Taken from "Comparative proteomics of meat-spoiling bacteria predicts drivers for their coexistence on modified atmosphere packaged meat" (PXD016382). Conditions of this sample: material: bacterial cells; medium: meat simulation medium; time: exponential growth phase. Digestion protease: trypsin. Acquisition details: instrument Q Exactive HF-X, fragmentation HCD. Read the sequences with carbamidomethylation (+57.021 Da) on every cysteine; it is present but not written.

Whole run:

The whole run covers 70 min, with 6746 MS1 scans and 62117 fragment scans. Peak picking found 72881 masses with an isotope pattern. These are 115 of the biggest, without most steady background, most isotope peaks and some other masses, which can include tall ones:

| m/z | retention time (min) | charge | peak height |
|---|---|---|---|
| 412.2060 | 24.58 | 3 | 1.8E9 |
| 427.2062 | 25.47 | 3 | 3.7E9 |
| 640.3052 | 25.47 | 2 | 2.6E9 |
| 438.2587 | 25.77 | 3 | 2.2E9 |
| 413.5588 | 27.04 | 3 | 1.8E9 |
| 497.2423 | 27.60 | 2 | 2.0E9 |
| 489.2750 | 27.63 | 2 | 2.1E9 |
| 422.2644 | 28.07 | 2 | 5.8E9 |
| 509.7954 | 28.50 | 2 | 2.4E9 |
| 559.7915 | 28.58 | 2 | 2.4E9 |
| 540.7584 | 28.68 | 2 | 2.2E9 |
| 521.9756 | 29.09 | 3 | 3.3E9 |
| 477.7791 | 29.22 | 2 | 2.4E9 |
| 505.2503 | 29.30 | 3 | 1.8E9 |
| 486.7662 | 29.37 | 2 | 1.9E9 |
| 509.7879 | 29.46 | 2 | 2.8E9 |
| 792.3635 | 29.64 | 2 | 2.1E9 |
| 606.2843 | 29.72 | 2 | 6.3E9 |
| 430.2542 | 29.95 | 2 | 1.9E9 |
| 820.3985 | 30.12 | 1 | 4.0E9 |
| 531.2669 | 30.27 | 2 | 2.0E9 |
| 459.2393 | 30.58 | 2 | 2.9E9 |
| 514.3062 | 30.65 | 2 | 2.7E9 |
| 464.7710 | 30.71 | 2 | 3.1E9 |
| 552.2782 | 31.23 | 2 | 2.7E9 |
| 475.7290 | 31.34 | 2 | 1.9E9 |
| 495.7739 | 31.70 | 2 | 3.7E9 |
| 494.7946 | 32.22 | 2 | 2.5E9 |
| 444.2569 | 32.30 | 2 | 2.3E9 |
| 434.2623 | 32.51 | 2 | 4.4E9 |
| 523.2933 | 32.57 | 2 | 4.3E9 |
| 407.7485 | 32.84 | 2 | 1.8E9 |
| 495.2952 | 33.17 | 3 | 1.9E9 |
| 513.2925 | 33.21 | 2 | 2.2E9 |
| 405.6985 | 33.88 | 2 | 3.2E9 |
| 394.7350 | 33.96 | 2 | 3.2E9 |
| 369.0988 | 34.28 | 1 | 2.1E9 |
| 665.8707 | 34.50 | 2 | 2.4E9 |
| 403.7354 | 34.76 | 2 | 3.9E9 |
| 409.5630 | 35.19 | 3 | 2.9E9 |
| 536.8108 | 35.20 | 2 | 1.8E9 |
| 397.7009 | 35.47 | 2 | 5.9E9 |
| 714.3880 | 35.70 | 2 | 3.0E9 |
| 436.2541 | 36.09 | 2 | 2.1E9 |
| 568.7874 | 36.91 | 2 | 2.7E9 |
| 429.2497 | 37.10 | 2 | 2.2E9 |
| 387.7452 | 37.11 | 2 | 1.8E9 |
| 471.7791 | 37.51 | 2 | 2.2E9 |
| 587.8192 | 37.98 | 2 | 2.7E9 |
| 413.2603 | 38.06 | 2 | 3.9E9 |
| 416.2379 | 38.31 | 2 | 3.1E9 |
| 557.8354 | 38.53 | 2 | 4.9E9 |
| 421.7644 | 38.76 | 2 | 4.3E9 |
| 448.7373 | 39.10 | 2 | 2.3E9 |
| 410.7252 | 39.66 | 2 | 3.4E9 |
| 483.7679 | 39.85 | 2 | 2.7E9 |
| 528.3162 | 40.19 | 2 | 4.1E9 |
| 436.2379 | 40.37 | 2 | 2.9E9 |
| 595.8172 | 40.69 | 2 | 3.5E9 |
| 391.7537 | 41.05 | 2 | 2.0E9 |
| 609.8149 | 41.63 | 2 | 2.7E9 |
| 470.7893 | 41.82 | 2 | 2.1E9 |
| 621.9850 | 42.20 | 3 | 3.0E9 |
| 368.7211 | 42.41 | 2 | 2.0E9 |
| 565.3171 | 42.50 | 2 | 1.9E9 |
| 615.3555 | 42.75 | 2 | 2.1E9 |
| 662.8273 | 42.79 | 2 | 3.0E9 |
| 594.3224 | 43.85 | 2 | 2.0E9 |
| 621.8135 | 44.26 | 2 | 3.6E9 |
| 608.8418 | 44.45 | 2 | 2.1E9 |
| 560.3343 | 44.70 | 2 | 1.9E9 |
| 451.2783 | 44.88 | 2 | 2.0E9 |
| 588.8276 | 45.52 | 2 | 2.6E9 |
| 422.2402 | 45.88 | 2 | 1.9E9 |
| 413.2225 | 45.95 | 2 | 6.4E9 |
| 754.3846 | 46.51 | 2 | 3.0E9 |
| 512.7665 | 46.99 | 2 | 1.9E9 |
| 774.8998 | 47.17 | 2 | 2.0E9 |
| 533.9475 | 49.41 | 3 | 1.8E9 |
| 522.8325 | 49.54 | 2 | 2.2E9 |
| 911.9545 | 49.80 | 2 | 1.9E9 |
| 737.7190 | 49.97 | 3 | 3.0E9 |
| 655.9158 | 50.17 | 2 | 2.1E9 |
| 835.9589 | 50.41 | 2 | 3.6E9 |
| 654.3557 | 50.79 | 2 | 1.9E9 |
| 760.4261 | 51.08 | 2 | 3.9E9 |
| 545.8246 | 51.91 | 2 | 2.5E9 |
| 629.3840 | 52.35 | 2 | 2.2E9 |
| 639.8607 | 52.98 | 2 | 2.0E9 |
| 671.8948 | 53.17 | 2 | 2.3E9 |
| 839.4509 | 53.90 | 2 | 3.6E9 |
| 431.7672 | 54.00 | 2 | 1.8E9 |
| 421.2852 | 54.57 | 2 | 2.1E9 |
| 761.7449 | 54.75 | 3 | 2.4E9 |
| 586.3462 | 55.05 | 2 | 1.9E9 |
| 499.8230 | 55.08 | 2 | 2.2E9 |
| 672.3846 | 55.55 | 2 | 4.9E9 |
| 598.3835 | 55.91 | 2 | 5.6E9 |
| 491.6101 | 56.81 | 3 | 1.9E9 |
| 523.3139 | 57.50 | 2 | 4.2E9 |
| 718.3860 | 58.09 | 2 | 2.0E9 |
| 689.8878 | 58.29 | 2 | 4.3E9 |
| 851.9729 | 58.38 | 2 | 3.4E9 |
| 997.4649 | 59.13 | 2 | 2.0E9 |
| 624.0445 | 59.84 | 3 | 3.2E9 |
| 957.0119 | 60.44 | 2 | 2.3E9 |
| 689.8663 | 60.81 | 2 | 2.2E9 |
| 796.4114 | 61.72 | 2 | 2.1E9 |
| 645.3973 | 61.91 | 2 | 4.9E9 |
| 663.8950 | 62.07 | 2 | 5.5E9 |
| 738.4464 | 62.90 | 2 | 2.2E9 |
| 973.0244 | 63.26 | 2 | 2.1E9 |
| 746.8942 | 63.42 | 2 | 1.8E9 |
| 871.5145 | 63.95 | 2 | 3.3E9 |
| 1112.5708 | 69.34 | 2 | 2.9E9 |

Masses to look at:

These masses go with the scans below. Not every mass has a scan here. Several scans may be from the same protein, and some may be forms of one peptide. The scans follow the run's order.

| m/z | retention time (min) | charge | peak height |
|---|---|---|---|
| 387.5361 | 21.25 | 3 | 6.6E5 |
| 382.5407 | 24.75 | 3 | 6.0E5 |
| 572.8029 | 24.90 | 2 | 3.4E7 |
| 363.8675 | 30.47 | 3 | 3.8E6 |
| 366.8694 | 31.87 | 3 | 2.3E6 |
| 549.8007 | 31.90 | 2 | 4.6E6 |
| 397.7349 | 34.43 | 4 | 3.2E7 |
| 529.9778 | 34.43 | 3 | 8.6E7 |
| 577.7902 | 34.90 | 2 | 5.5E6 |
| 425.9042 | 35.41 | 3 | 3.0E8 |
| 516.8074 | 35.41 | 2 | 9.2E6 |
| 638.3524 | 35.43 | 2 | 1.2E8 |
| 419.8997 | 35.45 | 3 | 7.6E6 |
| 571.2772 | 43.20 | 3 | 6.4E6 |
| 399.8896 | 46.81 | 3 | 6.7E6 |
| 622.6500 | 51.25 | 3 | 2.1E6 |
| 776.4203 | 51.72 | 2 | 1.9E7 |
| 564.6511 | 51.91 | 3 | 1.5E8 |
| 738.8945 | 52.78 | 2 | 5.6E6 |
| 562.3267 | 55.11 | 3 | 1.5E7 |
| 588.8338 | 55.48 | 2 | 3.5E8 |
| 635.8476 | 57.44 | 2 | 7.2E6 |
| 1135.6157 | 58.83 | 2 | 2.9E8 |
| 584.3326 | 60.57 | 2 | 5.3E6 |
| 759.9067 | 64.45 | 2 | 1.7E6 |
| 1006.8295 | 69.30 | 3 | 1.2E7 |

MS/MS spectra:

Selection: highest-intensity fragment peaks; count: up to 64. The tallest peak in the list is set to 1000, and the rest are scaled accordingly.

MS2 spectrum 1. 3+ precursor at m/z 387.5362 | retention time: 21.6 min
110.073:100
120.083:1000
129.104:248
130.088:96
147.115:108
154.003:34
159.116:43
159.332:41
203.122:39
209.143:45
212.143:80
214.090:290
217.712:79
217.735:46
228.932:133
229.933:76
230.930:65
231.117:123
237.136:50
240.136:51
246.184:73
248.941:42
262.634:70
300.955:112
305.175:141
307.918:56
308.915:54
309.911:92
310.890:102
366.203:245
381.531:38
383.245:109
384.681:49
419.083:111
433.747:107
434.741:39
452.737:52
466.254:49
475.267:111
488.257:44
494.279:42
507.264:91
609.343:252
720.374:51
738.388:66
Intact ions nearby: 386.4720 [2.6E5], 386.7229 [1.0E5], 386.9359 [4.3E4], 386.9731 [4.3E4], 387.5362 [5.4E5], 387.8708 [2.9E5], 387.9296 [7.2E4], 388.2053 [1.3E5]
Top hit: FM(ox)KEPEHVK (confidence 0.99)
Protein: DEAD-box ATP-dependent RNA helicase CshA (cshA, A0A5F0MT66)
Fragment assignments: {"110.07": "imm H", "120.08": "imm F", "129.10": "y1-H2O", "130.09": "y1-NH3", "147.12": "y1", "209.14": "internal-HV-CO", "231.12": "b2-CH4SO", "237.14": "internal-HV", "246.18": "y2", "305.18": "y5 2+", "366.20": "precursor-CH4SO 3+", "381.53": "precursor-H2O 3+", "383.25": "y3", "433.75": "y7 2+", "475.27": "y8-CH4SO 2+", "488.26": "b4-CH4SO", "494.28": "y4-H2O", "507.26": "y8 2+", "609.34": "y5", "720.37": "y6-H2O", "738.39": "y6"}

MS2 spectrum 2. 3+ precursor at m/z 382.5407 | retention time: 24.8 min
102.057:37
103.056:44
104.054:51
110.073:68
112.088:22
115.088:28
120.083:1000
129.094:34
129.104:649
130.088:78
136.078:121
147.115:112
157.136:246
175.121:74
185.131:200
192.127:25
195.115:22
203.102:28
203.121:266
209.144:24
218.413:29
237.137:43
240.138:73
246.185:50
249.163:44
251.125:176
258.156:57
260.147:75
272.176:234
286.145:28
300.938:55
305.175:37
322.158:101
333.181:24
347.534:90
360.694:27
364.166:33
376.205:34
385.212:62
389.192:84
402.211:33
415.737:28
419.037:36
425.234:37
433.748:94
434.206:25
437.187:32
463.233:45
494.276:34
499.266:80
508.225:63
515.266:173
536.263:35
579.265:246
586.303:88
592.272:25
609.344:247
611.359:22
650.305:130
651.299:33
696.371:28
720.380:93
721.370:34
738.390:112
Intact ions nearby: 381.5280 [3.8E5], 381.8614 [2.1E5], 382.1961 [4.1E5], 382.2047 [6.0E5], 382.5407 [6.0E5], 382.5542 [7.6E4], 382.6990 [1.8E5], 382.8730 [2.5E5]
Top hit: FMKEPEHVK at M+1 (confidence 0.99)
Protein: DEAD-box ATP-dependent RNA helicase CshA (cshA, A0A5F0MT66)
Fragment assignments: {"102.06": "imm E", "104.05": "imm M", "110.07": "imm H", "120.08": "imm F", "129.10": "y1-H2O", "130.09": "y1-NH3", "147.12": "y1", "192.13": "y3 2+", "246.19": "y2", "251.13": "a2", "305.18": "y5 2+", "333.18": "y8 3+", "360.69": "y6-H2O 2+", "364.17": "internal-PEH", "376.21": "precursor-H2O 3+", "389.19": "internal-MKE", "425.23": "y7-NH3 2+", "433.75": "y7 2+", "463.23": "internal-PEHV", "494.28": "y4-H2O", "499.27": "y8 2+", "536.26": "b4", "609.34": "y5", "720.38": "y6-H2O", "721.37": "y6-NH3", "738.39": "y6"}

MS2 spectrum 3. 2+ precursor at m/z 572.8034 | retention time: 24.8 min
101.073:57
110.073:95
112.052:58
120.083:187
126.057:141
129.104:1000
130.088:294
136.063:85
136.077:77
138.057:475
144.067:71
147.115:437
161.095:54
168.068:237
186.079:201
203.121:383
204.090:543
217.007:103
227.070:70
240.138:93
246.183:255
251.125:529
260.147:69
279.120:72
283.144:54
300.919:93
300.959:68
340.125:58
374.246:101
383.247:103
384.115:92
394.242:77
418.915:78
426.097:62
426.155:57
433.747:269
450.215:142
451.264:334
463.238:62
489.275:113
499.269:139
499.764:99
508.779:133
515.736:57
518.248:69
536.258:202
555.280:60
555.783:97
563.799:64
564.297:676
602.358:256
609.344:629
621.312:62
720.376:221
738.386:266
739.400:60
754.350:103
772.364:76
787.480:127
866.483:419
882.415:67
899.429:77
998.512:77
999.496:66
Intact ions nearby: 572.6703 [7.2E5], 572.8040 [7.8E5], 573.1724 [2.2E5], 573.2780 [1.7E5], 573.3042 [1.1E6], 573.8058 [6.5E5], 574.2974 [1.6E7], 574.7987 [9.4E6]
Compared with scan 1, this peptide measures about 15.99 Da lighter. Shared peaks include scan 1's y1, y2, y3, y5, y6 and y7 2+. Shifted by that mass, divided by the ion's charge: that scan's y8 2+ to 499.27.
Top hit: FMKEPEHVK (confidence 0.99)
Protein: DEAD-box ATP-dependent RNA helicase CshA (cshA, A0A5F0MT66)
Fragment assignments: {"110.07": "imm H", "120.08": "imm F", "129.10": "y1-H2O", "130.09": "y1-NH3", "147.12": "y1", "246.18": "y2", "251.13": "a2", "279.12": "b2", "383.25": "y3", "433.75": "y7 2+", "450.22": "b7 2+", "463.24": "internal-PEHV", "499.27": "y8 2+", "518.25": "b4-H2O", "536.26": "b4", "563.80": "precursor-H2O 2+", "564.30": "precursor-NH3 2+", "609.34": "y5", "720.38": "y6-H2O", "738.39": "y6", "866.48": "y7", "899.43": "b7"}

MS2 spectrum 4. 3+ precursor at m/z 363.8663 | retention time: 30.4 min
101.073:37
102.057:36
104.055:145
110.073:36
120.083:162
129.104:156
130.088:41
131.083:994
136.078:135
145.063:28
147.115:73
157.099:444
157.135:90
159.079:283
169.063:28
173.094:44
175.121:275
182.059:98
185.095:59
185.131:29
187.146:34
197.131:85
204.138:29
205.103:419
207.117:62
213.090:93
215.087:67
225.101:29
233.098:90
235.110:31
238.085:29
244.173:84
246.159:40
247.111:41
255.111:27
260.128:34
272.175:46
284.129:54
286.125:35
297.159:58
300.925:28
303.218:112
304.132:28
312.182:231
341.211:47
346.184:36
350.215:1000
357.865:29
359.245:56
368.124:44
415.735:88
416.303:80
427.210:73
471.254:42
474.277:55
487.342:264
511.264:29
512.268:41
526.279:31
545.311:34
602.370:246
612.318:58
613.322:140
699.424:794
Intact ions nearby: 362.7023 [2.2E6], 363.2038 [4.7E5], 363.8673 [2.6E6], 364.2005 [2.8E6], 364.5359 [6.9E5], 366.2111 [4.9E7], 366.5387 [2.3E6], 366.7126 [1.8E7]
Top hit: SATMPDAIKR (confidence 0.99)
Protein: DEAD-box ATP-dependent RNA helicase CshA (cshA, A0A5F0MT66)
Fragment assignments: {"104.06": "imm M", "131.08": "a2", "157.14": "internal-AI-CO", "159.08": "b2", "173.09": "internal-AT", "175.12": "y1", "185.10": "internal-PD-CO", "185.13": "internal-AI", "205.10": "internal-TM-CO", "213.09": "internal-PD", "215.09": "internal-TM-H2O", "233.10": "internal-TM", "244.17": "y4 2+", "260.13": "b3", "284.13": "internal-PDA", "303.22": "y2", "341.21": "y6-H2O 2+", "350.22": "y6 2+", "357.87": "precursor-H2O 3+", "415.74": "y7 2+", "416.30": "y3", "487.34": "y4", "602.37": "y5", "699.42": "y6"}

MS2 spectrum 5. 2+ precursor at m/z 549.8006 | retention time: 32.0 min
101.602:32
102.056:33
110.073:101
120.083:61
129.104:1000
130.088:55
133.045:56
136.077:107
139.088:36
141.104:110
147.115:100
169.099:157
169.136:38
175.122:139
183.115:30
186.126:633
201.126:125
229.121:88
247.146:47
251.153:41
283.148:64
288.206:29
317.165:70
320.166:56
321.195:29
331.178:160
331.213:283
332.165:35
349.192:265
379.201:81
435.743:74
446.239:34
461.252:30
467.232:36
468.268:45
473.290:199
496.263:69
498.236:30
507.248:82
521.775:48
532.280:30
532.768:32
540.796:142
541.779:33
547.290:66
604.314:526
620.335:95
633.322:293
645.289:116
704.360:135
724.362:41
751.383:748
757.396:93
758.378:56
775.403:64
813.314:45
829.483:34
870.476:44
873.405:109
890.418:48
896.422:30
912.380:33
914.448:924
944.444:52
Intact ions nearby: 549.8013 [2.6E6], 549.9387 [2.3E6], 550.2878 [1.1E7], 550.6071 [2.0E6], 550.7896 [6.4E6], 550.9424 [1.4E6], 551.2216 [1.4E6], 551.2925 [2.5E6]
Top hit: EVLHLSSGEK (confidence 0.90)
Protein: ABC transporter family protein (CKN69_11985, A0A7Z8CX66)
Fragment assignments: {"102.06": "a1", "110.07": "imm H", "129.10": "y1-H2O", "130.09": "y1-NH3", "147.12": "y1", "201.13": "a2", "229.12": "b2", "379.20": "y7 2+", "435.74": "y8 2+", "461.25": "b4-H2O", "507.25": "y5", "540.80": "precursor-H2O 2+", "620.34": "y6", "757.40": "y7", "870.48": "y8"}
Probable co-eluting peptide: KEQGSDIDAACGQLR (3+), giving y1 175.12, y2 288.21, y4 473.29, y5 633.32, b6 645.29, y6 704.36, b7 758.38, y7 775.40, b8 873.41, b9 944.44

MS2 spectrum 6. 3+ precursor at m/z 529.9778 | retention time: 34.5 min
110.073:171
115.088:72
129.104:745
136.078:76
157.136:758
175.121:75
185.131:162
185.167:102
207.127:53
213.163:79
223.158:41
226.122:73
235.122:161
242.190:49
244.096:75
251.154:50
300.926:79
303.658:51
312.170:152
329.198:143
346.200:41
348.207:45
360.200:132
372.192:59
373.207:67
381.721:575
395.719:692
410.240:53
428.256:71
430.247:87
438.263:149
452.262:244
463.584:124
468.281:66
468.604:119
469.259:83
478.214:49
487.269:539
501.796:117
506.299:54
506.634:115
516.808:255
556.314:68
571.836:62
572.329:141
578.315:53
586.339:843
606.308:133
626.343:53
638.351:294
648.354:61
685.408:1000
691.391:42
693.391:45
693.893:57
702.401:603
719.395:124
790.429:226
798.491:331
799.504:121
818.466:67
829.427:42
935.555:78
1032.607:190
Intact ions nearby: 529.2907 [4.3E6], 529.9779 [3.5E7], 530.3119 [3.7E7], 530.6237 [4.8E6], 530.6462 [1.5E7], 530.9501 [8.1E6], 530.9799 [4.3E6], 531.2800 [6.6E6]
Top hit: ALKDQPHIVVGTPGR (confidence 0.99)
Protein: DEAD-box ATP-dependent RNA helicase CshA (cshA, A0A5F0MT66)
Fragment assignments: {"110.07": "imm H", "157.14": "a2", "175.12": "y1", "185.13": "b2", "185.17": "internal-IV-CO", "207.13": "internal-PH-CO", "213.16": "internal-IV", "223.16": "internal-HI-CO", "226.12": "internal-QP", "235.12": "internal-PH", "242.19": "internal-LK", "244.10": "internal-DQ", "251.15": "internal-HI", "312.17": "y3-NH3", "329.20": "y3", "348.21": "internal-PHI", "372.19": "internal-KDQ", "395.72": "b7 2+", "428.26": "b4", "430.25": "y4", "452.26": "b8 2+", "468.28": "y9 2+", "468.60": "y13 3+", "469.26": "y5-H2O", "478.21": "internal-DQPH", "487.27": "y5", "501.80": "b9 2+", "506.30": "y14 3+", "516.81": "y10 2+", "556.31": "b5", "571.84": "y11-H2O 2+", "572.33": "y11-NH3 2+", "586.34": "y6", "638.35": "y12 2+", "685.41": "y7", "693.39": "y13-H2O 2+", "693.89": "y13-NH3 2+", "702.40": "y13 2+", "790.43": "b7", "798.49": "y8", "935.56": "y9", "1032.61": "y10"}

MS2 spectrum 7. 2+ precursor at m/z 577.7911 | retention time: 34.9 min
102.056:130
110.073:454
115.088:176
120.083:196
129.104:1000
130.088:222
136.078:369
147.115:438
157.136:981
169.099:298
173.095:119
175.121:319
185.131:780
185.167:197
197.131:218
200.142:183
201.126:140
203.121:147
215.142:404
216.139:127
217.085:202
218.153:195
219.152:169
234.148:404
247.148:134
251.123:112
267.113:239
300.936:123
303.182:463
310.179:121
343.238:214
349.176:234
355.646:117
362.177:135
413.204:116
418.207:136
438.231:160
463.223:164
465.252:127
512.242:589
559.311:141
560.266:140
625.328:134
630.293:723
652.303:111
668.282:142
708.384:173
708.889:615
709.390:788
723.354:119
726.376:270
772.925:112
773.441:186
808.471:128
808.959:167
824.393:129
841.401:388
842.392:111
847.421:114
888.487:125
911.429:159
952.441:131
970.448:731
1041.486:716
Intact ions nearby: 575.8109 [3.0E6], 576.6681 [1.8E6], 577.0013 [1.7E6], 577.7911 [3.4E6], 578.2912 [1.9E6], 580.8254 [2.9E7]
Top hit: IAEDTIYDSK (confidence 0.99)
Protein: Lipoprotein (MX635_11955, A0AAW8RBF5)
Fragment assignments: {"102.06": "imm E", "129.10": "y1-H2O", "130.09": "y1-NH3", "136.08": "imm Y", "147.12": "y1", "157.14": "a2", "185.13": "b2", "216.14": "y2-H2O", "234.15": "y2", "349.18": "y3", "512.24": "y4", "625.33": "y5", "726.38": "y6", "841.40": "y7", "952.44": "y8-H2O", "970.45": "y8", "1041.49": "y9"}

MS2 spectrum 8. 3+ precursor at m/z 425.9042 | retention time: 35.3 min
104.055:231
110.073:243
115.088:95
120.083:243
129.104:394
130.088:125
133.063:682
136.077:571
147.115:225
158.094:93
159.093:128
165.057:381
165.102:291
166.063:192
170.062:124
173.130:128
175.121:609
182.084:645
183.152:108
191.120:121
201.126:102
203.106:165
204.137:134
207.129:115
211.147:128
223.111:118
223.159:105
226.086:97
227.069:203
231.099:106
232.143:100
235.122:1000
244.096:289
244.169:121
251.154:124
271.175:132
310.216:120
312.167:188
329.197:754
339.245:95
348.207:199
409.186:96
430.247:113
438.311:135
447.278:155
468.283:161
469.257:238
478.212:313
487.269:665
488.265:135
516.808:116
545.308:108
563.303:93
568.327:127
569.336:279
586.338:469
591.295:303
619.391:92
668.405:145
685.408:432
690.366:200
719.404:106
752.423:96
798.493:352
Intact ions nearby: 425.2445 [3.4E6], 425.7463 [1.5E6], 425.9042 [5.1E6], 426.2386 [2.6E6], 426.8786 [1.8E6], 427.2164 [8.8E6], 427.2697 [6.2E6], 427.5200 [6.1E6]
Relative to scan 6, this peptide measures about 312.22 Da lighter. Recurring here: scan 6's y3, y4, y5, y6, y7, y8, y9 2+ and y10 2+. Moved by the same mass: that scan's b5 to 244.10 (b2 here), b7 to 478.21 (b4 here).
Top hit: DQPHIVVGTPGR (confidence 0.99)
Protein: DEAD-box ATP-dependent RNA helicase CshA (cshA, A0A5F0MT66)
Fragment assignments: {"110.07": "imm H", "158.09": "y1-NH3", "165.10": "y3 2+", "175.12": "y1", "207.13": "internal-PH-CO", "223.16": "internal-HI-CO", "226.09": "b2-H2O", "227.07": "b2-NH3", "232.14": "y2", "235.12": "internal-PH", "244.10": "b2", "251.15": "internal-HI", "312.17": "y3-NH3", "329.20": "y3", "348.21": "internal-PHI", "430.25": "y4", "447.28": "internal-PHIV", "468.28": "y9 2+", "469.26": "y5-H2O", "478.21": "b4", "487.27": "y5", "516.81": "y10 2+", "563.30": "a5", "568.33": "y6-H2O", "586.34": "y6", "591.30": "b5", "685.41": "y7", "690.37": "b6", "798.49": "y8"}

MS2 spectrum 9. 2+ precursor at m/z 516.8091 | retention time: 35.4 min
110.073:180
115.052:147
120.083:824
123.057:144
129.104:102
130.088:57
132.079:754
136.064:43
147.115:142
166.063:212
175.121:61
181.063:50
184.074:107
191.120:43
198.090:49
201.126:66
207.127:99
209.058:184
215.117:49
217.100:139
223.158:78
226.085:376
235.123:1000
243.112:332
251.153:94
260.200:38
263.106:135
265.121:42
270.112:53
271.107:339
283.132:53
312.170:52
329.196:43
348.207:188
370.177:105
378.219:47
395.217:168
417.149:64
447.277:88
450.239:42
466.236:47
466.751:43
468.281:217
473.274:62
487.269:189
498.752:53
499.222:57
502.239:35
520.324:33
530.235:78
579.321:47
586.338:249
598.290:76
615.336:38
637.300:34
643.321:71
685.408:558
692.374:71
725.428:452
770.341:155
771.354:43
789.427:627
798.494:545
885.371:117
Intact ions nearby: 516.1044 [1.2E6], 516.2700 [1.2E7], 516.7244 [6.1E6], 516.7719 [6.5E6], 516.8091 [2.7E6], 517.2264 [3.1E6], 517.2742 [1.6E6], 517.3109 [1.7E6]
Compared with scan 8, this peptide measures about 243.09 Da lighter. The two peak together, so the shorter may have broken off the longer in the ion source. Recurring here: that scan's y1, y3, y5, y6, y7, y8 and y9 2+. Moved by the same mass: scan 8's b4 to 235.12 (b2 here), b5 to 348.21 (b3 here), b6 to 447.28 (b4 here).
Top hit: PHIVVGTPGR (confidence 0.99)
Protein: DEAD-box ATP-dependent RNA helicase CshA (cshA, A0A5F0MT66)
Fragment assignments: {"110.07": "imm H", "175.12": "y1", "207.13": "a2", "215.12": "y2-NH3", "235.12": "b2", "312.17": "y3-NH3", "329.20": "y3", "348.21": "b3", "447.28": "b4", "468.28": "y9 2+", "487.27": "y5", "586.34": "y6", "685.41": "y7", "798.49": "y8"}

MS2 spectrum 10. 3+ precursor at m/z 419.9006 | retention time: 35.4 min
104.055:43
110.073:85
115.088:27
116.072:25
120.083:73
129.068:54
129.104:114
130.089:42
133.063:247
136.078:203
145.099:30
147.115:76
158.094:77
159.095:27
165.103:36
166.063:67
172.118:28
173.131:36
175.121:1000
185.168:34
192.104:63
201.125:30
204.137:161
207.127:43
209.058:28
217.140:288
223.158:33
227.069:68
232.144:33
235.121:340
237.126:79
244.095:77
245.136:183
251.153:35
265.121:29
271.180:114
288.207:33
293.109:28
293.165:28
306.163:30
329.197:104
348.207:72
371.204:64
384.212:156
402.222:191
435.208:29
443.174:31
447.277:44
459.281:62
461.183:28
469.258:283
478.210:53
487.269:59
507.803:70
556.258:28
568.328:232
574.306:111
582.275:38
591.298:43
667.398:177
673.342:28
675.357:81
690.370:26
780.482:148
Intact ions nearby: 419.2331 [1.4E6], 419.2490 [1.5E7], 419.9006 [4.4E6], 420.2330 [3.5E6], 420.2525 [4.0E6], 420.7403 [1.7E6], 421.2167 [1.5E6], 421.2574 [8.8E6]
Against scan 8, the neutral mass is about 18.01 Da lighter. Shared peaks include that scan's b2, b4, b5, b6, y1, y2, y3 and y3 2+. Shifted by that mass, divided by the ion's charge: that scan's y5 to 469.26, y6 to 568.33, y7 to 667.40, y8 to 780.48, y9 2+ to 459.28.
Top hit: DQPHIVVGT(-h2o)PGR (confidence 0.85)
Protein: DEAD-box ATP-dependent RNA helicase CshA (cshA, A0A5F0MT66)
Fragment assignments: {"110.07": "imm H", "158.09": "y1-NH3", "165.10": "y3 2+", "175.12": "y1", "207.13": "internal-PH-CO", "223.16": "internal-HI-CO", "227.07": "b2-NH3", "232.14": "y2", "235.12": "internal-PH", "244.10": "b2", "251.15": "internal-HI", "329.20": "y3", "348.21": "internal-PHI", "447.28": "internal-PHIV", "459.28": "y9 2+", "461.18": "b4-NH3", "469.26": "y5", "478.21": "b4", "507.80": "y10 2+", "568.33": "y6", "591.30": "b5", "667.40": "y7", "673.34": "b6-NH3", "690.37": "b6", "780.48": "y8"}

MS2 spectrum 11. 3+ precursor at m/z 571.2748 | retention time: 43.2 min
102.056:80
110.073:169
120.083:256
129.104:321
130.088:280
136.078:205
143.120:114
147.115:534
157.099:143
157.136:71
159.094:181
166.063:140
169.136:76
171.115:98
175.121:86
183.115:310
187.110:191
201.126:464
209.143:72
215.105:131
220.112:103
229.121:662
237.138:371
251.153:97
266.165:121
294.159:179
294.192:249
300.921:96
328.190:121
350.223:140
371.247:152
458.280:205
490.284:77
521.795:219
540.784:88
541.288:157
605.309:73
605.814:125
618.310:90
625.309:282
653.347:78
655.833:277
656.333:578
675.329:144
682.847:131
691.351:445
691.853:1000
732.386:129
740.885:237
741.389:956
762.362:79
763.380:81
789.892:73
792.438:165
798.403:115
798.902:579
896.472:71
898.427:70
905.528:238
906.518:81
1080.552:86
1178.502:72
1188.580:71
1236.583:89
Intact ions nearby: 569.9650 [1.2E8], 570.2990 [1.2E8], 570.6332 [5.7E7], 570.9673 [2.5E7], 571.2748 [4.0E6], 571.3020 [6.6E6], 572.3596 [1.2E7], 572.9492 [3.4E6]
Top hit: SPVLHWDDSGCSPVR (confidence 0.90)
Protein: ABC transporter family protein (CKN69_11985, A0A7Z8CX66)
Fragment assignments: {"110.07": "imm H", "157.10": "a2", "159.09": "imm W", "175.12": "y1", "371.25": "y3", "458.28": "y4", "618.31": "y5", "675.33": "y6", "762.36": "y7", "1178.50": "y10"}

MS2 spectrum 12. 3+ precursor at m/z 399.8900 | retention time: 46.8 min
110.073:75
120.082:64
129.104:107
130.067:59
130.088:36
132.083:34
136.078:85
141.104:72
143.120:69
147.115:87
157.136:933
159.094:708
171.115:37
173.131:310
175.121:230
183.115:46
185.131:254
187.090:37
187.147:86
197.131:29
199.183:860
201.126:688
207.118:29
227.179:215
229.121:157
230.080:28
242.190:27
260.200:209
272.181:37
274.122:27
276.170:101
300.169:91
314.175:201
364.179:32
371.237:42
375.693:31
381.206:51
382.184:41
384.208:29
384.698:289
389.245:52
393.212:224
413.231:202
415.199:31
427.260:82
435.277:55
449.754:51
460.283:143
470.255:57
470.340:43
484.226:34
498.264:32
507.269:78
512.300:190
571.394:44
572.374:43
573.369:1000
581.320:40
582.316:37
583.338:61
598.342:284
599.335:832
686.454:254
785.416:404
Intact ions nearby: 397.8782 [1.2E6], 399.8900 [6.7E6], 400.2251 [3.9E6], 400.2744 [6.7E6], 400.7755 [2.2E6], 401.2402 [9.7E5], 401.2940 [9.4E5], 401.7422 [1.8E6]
Top hit: ALDLWSVHTR (confidence 0.99)
Protein: ABC transporter family protein (CKN69_11985, A0A7Z8CX66)
Fragment assignments: {"110.07": "imm H", "157.14": "a2", "159.09": "imm W", "175.12": "y1", "185.13": "b2", "201.13": "internal-LD-CO", "207.12": "y3 2+", "229.12": "internal-LD", "274.12": "internal-WS", "276.17": "y2", "300.17": "y5 2+", "384.21": "y6-H2O 2+", "384.70": "y6-NH3 2+", "393.21": "y6 2+", "413.23": "y3", "449.75": "y7 2+", "498.26": "y8-H2O 2+", "507.27": "y8 2+", "512.30": "y4", "581.32": "y5-H2O", "599.34": "y5"}

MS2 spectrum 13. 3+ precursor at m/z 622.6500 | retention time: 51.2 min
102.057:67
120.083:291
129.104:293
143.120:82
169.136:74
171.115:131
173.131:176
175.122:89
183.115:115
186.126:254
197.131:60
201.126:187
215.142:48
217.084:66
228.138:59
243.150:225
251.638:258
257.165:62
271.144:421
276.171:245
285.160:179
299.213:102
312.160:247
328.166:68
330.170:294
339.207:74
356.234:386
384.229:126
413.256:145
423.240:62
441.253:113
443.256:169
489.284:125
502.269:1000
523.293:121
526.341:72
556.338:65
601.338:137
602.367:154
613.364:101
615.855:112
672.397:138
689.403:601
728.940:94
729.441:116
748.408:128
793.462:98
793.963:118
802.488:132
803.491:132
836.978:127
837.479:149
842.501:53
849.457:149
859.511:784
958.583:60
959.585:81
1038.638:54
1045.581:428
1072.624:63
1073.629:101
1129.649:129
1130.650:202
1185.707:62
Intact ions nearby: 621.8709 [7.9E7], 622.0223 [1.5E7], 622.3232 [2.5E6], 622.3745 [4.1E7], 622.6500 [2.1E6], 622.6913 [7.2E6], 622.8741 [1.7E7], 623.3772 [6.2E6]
Top hit: unknown

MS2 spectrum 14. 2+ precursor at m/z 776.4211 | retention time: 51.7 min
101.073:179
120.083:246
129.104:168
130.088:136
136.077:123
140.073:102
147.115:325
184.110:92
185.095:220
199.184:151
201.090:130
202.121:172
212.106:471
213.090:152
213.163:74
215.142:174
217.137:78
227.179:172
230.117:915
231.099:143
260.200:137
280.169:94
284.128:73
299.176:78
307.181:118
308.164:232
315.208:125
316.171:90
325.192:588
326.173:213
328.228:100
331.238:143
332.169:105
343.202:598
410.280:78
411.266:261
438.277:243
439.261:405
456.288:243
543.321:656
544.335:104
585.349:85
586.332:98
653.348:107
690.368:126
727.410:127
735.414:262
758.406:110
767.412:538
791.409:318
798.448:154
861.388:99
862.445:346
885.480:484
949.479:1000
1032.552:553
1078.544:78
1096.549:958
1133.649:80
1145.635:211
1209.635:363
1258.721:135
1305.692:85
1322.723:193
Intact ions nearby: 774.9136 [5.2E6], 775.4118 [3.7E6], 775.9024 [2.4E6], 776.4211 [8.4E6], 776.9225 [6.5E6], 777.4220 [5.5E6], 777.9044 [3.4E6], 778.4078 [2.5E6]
Top hit: QTLLFSATM(ox)PDAIK (confidence 0.99)
Protein: DEAD-box ATP-dependent RNA helicase CshA (cshA, A0A5F0MT66)
Fragment assignments: {"101.07": "a1", "120.08": "imm F", "129.10": "y1-H2O", "130.09": "y1-NH3", "147.12": "y1", "199.18": "internal-LL-CO", "202.12": "a2", "212.11": "b2-H2O", "213.09": "b2-NH3", "215.14": "internal-TL", "227.18": "internal-LL", "230.12": "b2", "260.20": "y2", "284.13": "internal-PDA", "315.21": "a3", "325.19": "b3-H2O", "326.17": "b3-NH3", "328.23": "internal-TLL", "331.24": "y3", "343.20": "b3", "438.28": "b4-H2O", "439.26": "b4-NH3", "456.29": "b4", "543.32": "y5", "585.35": "b5-H2O", "586.33": "b5-NH3", "653.35": "y12-NH3 2+", "727.41": "y7-CH4SO", "767.41": "precursor-H2O 2+", "791.41": "y7", "798.45": "y8-CH4SO", "862.45": "y8", "885.48": "y9-CH4SO", "949.48": "y9", "1032.55": "y10-CH4SO", "1078.54": "y10-H2O", "1096.55": "y10", "1145.64": "y11-CH4SO", "1209.64": "y11", "1258.72": "y12-CH4SO", "1305.69": "y12-NH3", "1322.72": "y12"}

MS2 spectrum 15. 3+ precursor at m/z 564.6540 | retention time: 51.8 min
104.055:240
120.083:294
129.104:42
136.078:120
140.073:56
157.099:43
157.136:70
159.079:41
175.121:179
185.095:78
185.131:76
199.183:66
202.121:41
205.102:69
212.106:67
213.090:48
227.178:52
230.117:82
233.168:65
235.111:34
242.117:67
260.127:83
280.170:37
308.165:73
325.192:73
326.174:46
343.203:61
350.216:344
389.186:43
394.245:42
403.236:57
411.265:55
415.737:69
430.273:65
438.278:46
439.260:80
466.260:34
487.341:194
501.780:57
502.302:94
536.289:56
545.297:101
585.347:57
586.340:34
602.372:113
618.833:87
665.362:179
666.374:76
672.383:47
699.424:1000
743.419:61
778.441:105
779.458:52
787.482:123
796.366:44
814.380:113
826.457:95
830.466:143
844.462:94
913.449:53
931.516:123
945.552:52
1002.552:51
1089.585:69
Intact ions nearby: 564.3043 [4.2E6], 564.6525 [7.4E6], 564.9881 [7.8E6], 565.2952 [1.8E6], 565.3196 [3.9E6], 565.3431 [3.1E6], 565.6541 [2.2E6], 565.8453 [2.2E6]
Compared with scan 4, this peptide measures about 602.36 Da heavier. Recurring here: scan 4's y1, y4, y5, y6, y6 2+ and y7 2+.
Top hit: QTLLFSATMPDAIKR (confidence 0.99)
Protein: DEAD-box ATP-dependent RNA helicase CshA (cshA, A0A5F0MT66)
Fragment assignments: {"104.06": "imm M", "120.08": "imm F", "157.14": "internal-AI-CO", "159.08": "internal-SA", "175.12": "y1", "185.13": "internal-AI", "199.18": "internal-LL-CO", "202.12": "a2", "212.11": "b2-H2O", "213.09": "b2-NH3", "227.18": "internal-LL", "230.12": "b2", "235.11": "internal-FS", "242.12": "internal-SAT-H2O", "260.13": "internal-SAT", "325.19": "b3-H2O", "326.17": "b3-NH3", "343.20": "b3", "350.22": "y6 2+", "415.74": "y7 2+", "438.28": "b4-H2O", "439.26": "b4-NH3", "466.26": "y8 2+", "487.34": "y4", "501.78": "y9 2+", "536.29": "y10-H2O 2+", "545.30": "y10 2+", "585.35": "b5-H2O", "602.37": "y5", "618.83": "y11 2+", "666.37": "y12-H2O 2+", "672.38": "b6-H2O", "699.42": "y6", "743.42": "b7-H2O", "830.47": "y7", "844.46": "b8-H2O", "931.52": "y8", "1002.55": "y9", "1089.59": "y10"}
Probable co-eluting peptide: EAIRDNDVLYVLDR (3+), giving y3 403.24, y4 502.30, b7 814.38, b8 913.45

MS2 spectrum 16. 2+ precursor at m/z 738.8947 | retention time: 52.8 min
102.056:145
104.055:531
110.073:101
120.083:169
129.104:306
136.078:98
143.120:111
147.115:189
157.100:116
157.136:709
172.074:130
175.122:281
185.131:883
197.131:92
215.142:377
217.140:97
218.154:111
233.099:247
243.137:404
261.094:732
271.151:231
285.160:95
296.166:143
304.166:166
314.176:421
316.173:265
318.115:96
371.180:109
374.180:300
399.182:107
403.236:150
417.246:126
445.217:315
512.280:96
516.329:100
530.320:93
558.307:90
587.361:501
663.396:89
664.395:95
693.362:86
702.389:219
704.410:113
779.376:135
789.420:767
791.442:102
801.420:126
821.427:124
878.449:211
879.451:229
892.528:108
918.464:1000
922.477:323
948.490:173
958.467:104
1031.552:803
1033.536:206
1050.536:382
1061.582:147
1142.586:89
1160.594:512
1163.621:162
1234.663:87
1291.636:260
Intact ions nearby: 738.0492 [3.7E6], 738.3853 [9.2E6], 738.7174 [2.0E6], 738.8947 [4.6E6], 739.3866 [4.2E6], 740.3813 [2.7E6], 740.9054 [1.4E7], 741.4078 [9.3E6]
Top hit: ELAIQTQEELFR (confidence 0.90)
Protein: DEAD-box ATP-dependent RNA helicase CshA (cshA, A0A5F0MT66)
Fragment assignments: {"102.06": "a1", "120.08": "imm F", "175.12": "y1", "215.14": "a2", "243.14": "b2", "296.17": "b3-H2O", "314.18": "b3", "693.36": "y5", "821.43": "y6", "922.48": "y7", "1050.54": "y8", "1163.62": "y9", "1234.66": "y10"}

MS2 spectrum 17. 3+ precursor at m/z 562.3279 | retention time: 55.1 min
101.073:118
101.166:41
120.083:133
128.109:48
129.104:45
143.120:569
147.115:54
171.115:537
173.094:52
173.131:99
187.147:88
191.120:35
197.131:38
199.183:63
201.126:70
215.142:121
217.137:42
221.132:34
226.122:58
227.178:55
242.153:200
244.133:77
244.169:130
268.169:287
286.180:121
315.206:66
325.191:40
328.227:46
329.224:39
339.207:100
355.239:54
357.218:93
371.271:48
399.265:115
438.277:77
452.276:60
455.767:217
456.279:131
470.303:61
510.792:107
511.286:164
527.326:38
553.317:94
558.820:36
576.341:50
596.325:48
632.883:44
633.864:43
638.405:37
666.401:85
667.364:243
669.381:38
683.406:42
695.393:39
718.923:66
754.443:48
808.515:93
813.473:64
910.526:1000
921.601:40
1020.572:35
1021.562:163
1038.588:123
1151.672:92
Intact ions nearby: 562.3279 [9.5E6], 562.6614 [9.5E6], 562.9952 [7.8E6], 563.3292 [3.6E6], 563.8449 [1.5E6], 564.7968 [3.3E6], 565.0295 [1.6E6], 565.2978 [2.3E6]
Top hit: VTFASEELGIQHLLK (confidence 0.75)
Protein: ABC transporter family protein (CKN69_11985, A0A7Z8CX66), if the peptide is right
Fragment assignments: {"101.07": "imm Q", "120.08": "imm F", "129.10": "y1-H2O", "147.12": "y1", "173.13": "a2", "187.15": "y3 2+", "201.13": "b2", "633.86": "y11 2+", "638.41": "y5", "669.38": "y12 2+", "808.52": "y7", "921.60": "y8"}

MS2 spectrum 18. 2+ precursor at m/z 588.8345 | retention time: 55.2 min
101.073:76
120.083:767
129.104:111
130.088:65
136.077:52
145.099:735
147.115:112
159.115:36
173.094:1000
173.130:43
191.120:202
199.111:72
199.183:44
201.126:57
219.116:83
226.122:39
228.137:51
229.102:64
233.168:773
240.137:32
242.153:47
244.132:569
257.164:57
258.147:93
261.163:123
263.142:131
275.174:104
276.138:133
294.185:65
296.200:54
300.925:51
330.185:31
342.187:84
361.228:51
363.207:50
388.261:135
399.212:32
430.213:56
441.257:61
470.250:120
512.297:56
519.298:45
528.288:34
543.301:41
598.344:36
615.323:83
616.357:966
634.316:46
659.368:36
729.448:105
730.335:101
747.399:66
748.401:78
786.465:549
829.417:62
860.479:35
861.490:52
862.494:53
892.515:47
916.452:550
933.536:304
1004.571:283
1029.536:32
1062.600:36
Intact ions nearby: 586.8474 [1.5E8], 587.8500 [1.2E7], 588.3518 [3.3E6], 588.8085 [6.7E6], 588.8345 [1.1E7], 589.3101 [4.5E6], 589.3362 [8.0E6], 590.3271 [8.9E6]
Top hit: TAAFGLPMLQK (confidence 0.99)
Protein: DEAD-box ATP-dependent RNA helicase CshA (cshA, A0A5F0MT66)
Fragment assignments: {"101.07": "imm Q", "120.08": "imm F", "129.10": "y1-H2O", "130.09": "y1-NH3", "145.10": "a2", "147.12": "y1", "173.09": "b2", "191.12": "internal-AF-CO", "219.12": "internal-AF", "226.12": "b3-H2O", "229.10": "internal-PM", "242.15": "internal-LQ", "244.13": "b3", "257.16": "y2-H2O", "258.15": "y2-NH3", "275.17": "y2", "276.14": "internal-AFG", "342.19": "internal-LPM", "388.26": "y3", "399.21": "internal-GLPM", "430.21": "b5-H2O", "470.25": "internal-PMLQ", "519.30": "y4", "543.30": "b6-H2O", "616.36": "y5", "729.45": "y6", "786.47": "y7", "933.54": "y8", "1004.57": "y9"}
Probable co-eluting peptide: FISVDSSFFK (2+), giving b2 261.16, y2 294.19, y3 441.26, y4 528.29, y5 615.32, y7 829.42, y8 916.45, y9 1029.54

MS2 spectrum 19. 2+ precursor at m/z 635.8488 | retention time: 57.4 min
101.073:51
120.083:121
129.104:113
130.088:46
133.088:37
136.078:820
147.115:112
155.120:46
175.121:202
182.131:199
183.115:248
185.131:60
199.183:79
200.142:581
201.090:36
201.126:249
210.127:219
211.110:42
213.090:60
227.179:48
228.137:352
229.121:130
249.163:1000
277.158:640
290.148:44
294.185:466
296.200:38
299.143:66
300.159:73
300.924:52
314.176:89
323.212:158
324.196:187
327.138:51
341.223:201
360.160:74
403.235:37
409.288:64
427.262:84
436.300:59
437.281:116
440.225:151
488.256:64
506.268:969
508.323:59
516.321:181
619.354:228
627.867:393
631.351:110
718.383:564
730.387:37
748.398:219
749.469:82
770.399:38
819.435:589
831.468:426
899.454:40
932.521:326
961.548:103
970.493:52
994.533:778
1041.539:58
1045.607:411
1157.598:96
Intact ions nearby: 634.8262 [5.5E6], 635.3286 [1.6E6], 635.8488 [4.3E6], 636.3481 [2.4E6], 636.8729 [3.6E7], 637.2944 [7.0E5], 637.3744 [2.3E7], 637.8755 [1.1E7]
Top hit: LYYLSDLIDR (confidence 0.99)
Protein: ABC transporter family protein (CKN69_11985, A0A7Z8CX66)
Fragment assignments: {"136.08": "imm Y", "175.12": "y1", "249.16": "a2", "277.16": "b2", "290.15": "y2", "403.24": "y3", "440.23": "b3", "516.32": "y4", "631.35": "y5", "718.38": "y6", "831.47": "y7", "994.53": "y8", "1157.60": "y9"}

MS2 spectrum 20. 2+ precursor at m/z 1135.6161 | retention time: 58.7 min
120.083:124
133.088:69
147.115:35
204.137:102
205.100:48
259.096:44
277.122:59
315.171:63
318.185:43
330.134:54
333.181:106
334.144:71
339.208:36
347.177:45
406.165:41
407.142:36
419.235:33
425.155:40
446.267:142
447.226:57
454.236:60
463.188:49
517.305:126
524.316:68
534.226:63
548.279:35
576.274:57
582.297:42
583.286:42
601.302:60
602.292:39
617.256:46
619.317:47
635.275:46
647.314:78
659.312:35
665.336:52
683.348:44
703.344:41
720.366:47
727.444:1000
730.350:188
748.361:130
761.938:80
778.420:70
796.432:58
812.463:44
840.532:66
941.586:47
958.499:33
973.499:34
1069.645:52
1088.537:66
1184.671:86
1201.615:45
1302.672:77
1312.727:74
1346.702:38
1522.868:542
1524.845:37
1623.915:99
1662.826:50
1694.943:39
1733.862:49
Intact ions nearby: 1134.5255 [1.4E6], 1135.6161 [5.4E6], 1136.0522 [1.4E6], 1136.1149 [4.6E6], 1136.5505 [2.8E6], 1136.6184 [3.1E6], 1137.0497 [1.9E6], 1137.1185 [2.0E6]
Top hit: LGFEEATPIQDQTIPLALEGK (confidence 0.99)
Protein: DEAD-box ATP-dependent RNA helicase CshA (cshA, A0A5F0MT66)
Fragment assignments: {"120.08": "imm F", "147.12": "y1", "204.14": "y2", "205.10": "internal-GF", "259.10": "internal-EE", "277.12": "internal-FE", "315.17": "y3-H2O", "318.19": "b3", "330.13": "internal-EEA", "333.18": "y3", "334.14": "internal-GFE", "339.21": "internal-PIQ", "406.17": "internal-FEE", "419.24": "a4", "446.27": "y4", "447.23": "b4", "454.24": "internal-PIQD", "463.19": "internal-GFEE", "517.31": "y5", "524.32": "internal-PLALE", "548.28": "a5", "576.27": "b5", "582.30": "internal-PIQDQ", "619.32": "a6", "647.31": "b6", "683.35": "internal-PIQDQT", "720.37": "a7", "727.44": "y7", "730.35": "b7-H2O", "748.36": "b7", "761.94": "y14 2+", "812.46": "y15 2+", "840.53": "y8", "941.59": "y9", "958.50": "b9", "1069.65": "y10", "1184.67": "y11", "1312.73": "y12", "1522.87": "y14", "1623.92": "y15", "1694.94": "y16"}

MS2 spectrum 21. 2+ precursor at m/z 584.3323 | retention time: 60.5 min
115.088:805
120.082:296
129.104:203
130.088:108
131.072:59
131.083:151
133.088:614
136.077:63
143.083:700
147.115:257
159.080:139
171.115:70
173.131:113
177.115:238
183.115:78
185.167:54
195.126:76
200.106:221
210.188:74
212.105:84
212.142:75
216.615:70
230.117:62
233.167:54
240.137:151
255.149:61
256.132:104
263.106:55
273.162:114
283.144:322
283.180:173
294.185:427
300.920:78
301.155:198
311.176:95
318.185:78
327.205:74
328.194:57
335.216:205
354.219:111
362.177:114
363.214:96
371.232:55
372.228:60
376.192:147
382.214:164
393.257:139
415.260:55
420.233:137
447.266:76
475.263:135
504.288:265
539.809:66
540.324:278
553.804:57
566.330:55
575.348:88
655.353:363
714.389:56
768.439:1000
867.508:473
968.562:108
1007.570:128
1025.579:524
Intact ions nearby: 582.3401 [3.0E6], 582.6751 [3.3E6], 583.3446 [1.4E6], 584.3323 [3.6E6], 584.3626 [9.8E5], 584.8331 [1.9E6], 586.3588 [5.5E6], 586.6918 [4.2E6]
Top hit: AAGTVLDFVFK (confidence 0.99)
Protein: Lipoprotein (MX635_11955, A0AAW8RBF5)
Fragment assignments: {"115.09": "a2", "120.08": "imm F", "129.10": "y1-H2O", "130.09": "y1-NH3", "131.08": "internal-GT-CO", "143.08": "b2", "147.12": "y1", "159.08": "internal-GT", "200.11": "b3", "212.11": "internal-AGT-H2O", "230.12": "internal-AGT", "263.11": "internal-DF", "283.14": "b4-H2O", "294.19": "y2", "301.16": "b4", "362.18": "internal-DFV", "371.23": "internal-GTVL", "376.19": "internal-LDF", "382.21": "b5-H2O", "393.26": "y3", "475.26": "internal-VLDF", "504.29": "y9-H2O 2+", "539.81": "y10-H2O 2+", "540.32": "y4", "655.35": "y5", "768.44": "y6", "867.51": "y7", "968.56": "y8", "1007.57": "y9-H2O", "1025.58": "y9"}

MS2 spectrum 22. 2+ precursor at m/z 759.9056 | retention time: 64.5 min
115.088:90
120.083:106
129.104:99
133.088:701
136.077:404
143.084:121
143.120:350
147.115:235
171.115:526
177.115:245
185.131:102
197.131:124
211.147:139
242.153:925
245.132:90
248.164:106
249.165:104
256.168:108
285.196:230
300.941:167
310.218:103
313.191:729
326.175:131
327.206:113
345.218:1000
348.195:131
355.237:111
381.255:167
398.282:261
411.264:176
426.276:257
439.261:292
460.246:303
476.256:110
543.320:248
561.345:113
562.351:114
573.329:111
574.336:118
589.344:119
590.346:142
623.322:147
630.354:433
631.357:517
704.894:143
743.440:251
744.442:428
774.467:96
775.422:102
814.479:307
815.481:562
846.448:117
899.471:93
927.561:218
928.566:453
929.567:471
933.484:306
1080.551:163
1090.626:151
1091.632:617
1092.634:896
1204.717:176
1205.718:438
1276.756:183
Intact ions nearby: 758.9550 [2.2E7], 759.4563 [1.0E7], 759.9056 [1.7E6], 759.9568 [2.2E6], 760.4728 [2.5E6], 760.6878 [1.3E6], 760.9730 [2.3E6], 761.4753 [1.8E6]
Top hit: (pyro)-QTLLFSATMPDAIK (confidence 0.90)
Protein: DEAD-box ATP-dependent RNA helicase CshA (cshA, A0A5F0MT66)
Fragment assignments: {"120.08": "imm F", "129.10": "y1-H2O", "147.12": "y1", "326.18": "b3", "411.26": "a4", "439.26": "b4", "543.32": "y5", "846.45": "y8", "933.48": "y9", "1080.55": "y10"}
Probable co-eluting peptide: GLAALYLAIGLDPTK (2+), giving b2 171.12, b3 242.15, y2 248.16, b4 313.19, y3 345.22, b5 426.28, y4 460.25, y5 573.33, b6 589.34, y6 630.35, y7 743.44, y8 814.48, y9 927.56, y10 1090.63

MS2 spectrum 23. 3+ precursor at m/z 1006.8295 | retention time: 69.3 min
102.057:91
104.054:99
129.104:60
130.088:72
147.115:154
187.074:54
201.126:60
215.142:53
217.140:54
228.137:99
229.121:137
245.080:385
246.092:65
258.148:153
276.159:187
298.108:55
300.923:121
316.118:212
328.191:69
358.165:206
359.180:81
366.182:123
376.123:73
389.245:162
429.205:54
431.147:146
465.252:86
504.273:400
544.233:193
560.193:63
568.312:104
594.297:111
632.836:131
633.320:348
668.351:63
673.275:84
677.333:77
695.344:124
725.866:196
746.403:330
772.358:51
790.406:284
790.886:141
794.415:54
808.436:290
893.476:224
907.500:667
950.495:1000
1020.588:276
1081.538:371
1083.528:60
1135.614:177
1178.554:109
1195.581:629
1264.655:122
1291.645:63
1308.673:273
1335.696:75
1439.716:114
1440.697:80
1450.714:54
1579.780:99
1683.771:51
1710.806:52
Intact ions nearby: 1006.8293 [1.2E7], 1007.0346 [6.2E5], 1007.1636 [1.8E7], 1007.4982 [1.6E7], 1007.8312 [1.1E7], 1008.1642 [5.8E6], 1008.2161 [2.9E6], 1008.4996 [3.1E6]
Top hit: LDHVETLVLDEADEMLNMGFLEDIEK (confidence 0.99)
Protein: DEAD-box ATP-dependent RNA helicase CshA (cshA, A0A5F0MT66)
Fragment assignments: {"102.06": "imm E", "104.05": "imm M", "129.10": "y1-H2O", "130.09": "y1-NH3", "147.12": "y1", "187.07": "internal-AD", "201.13": "a2", "215.14": "internal-TL", "228.14": "internal-LN", "229.12": "b2", "245.08": "internal-DE", "246.09": "internal-NM", "258.15": "y2-H2O", "276.16": "y2", "298.11": "internal-DEA-H2O", "316.12": "internal-DEA", "328.19": "internal-VLD", "358.17": "internal-LDE", "359.18": "internal-MLN", "366.18": "b3", "376.12": "internal-DEM", "389.25": "y3", "429.21": "internal-LDEA", "431.15": "internal-DEAD", "465.25": "b4", "504.27": "y4", "568.31": "b10 2+", "594.30": "b5", "632.84": "b11 2+", "633.32": "y5", "668.35": "b12 2+", "677.33": "b6-H2O", "695.34": "b6", "725.87": "b13 2+", "746.40": "y6", "808.44": "b7", "893.48": "y7", "907.50": "b8", "950.50": "y8", "1020.59": "b9", "1081.54": "y9", "1135.61": "b10", "1178.55": "y10-NH3", "1195.58": "y10", "1264.66": "b11", "1291.65": "y11-NH3", "1308.67": "y11", "1335.70": "b12", "1439.72": "y12", "1450.71": "b13", "1579.78": "b14", "1683.77": "y14", "1710.81": "b15"}

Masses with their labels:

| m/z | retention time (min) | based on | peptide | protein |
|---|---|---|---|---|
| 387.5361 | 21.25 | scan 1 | FM(ox)KEPEHVK | cshA |
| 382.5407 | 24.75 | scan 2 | FMKEPEHVK at M+1 | cshA |
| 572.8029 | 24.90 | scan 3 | FMKEPEHVK | cshA |
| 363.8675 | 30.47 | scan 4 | SATMPDAIKR | cshA |
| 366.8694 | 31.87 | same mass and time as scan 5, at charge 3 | EVLHLSSGEK | ABC transporter family protein (A0A7Z8CX66) |
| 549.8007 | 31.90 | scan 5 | EVLHLSSGEK | ABC transporter family protein (A0A7Z8CX66) |
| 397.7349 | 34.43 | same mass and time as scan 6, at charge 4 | ALKDQPHIVVGTPGR | cshA |
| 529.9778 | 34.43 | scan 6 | ALKDQPHIVVGTPGR | cshA |
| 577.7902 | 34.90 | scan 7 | IAEDTIYDSK | Lipoprotein (A0AAW8RBF5) |
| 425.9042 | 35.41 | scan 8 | DQPHIVVGTPGR | cshA |
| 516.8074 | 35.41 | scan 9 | PHIVVGTPGR | cshA |
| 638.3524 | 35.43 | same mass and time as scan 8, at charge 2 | DQPHIVVGTPGR | cshA |
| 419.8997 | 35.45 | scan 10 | DQPHIVVGT(-h2o)PGR | cshA |
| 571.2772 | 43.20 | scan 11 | SPVLHWDDSGCSPVR | ABC transporter family protein (A0A7Z8CX66) |
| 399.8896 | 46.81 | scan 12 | ALDLWSVHTR | ABC transporter family protein (A0A7Z8CX66) |
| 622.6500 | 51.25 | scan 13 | not assigned | - |
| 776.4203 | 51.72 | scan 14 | QTLLFSATM(ox)PDAIK | cshA |
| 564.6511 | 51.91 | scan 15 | QTLLFSATMPDAIKR | cshA |
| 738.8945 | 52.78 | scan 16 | ELAIQTQEELFR | cshA |
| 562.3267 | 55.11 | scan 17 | VTFASEELGIQHLLK (uncertain) | ABC transporter family protein (A0A7Z8CX66), if the peptide is right |
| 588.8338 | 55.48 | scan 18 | TAAFGLPMLQK | cshA |
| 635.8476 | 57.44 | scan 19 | LYYLSDLIDR | ABC transporter family protein (A0A7Z8CX66) |
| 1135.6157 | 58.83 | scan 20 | LGFEEATPIQDQTIPLALEGK | cshA |
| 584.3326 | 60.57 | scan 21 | AAGTVLDFVFK | Lipoprotein (A0AAW8RBF5) |
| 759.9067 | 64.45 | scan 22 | (pyro)-QTLLFSATMPDAIK | cshA |
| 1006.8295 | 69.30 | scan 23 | LDHVETLVLDEADEMLNMGFLEDIEK | cshA |

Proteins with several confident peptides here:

- Scans 1, 2, 3, 4, 6, 8, 9, 10, 14, 15, 16, 18, 20, 22 and 23: 11 peptides of DEAD-box ATP-dependent RNA helicase CshA (cshA, A0A5F0MT66). These scans cover residues 24-44, 57-67, 85-96, 120-134, 146-171, 181-195 and 200-208 of its 544 residues.
- Scans 5, 11, 12 and 19: 4 peptides of ABC transporter family protein (CKN69_11985, A0A7Z8CX66). These scans cover residues 137-146, 200-209, 242-256 and 380-389 of its 491 residues. Scan 17 may belong here too.
- Scans 7 and 21: 2 peptides of Lipoprotein (MX635_11955, A0AAW8RBF5). These scans cover residues 64-74 and 94-103 of its 283 residues.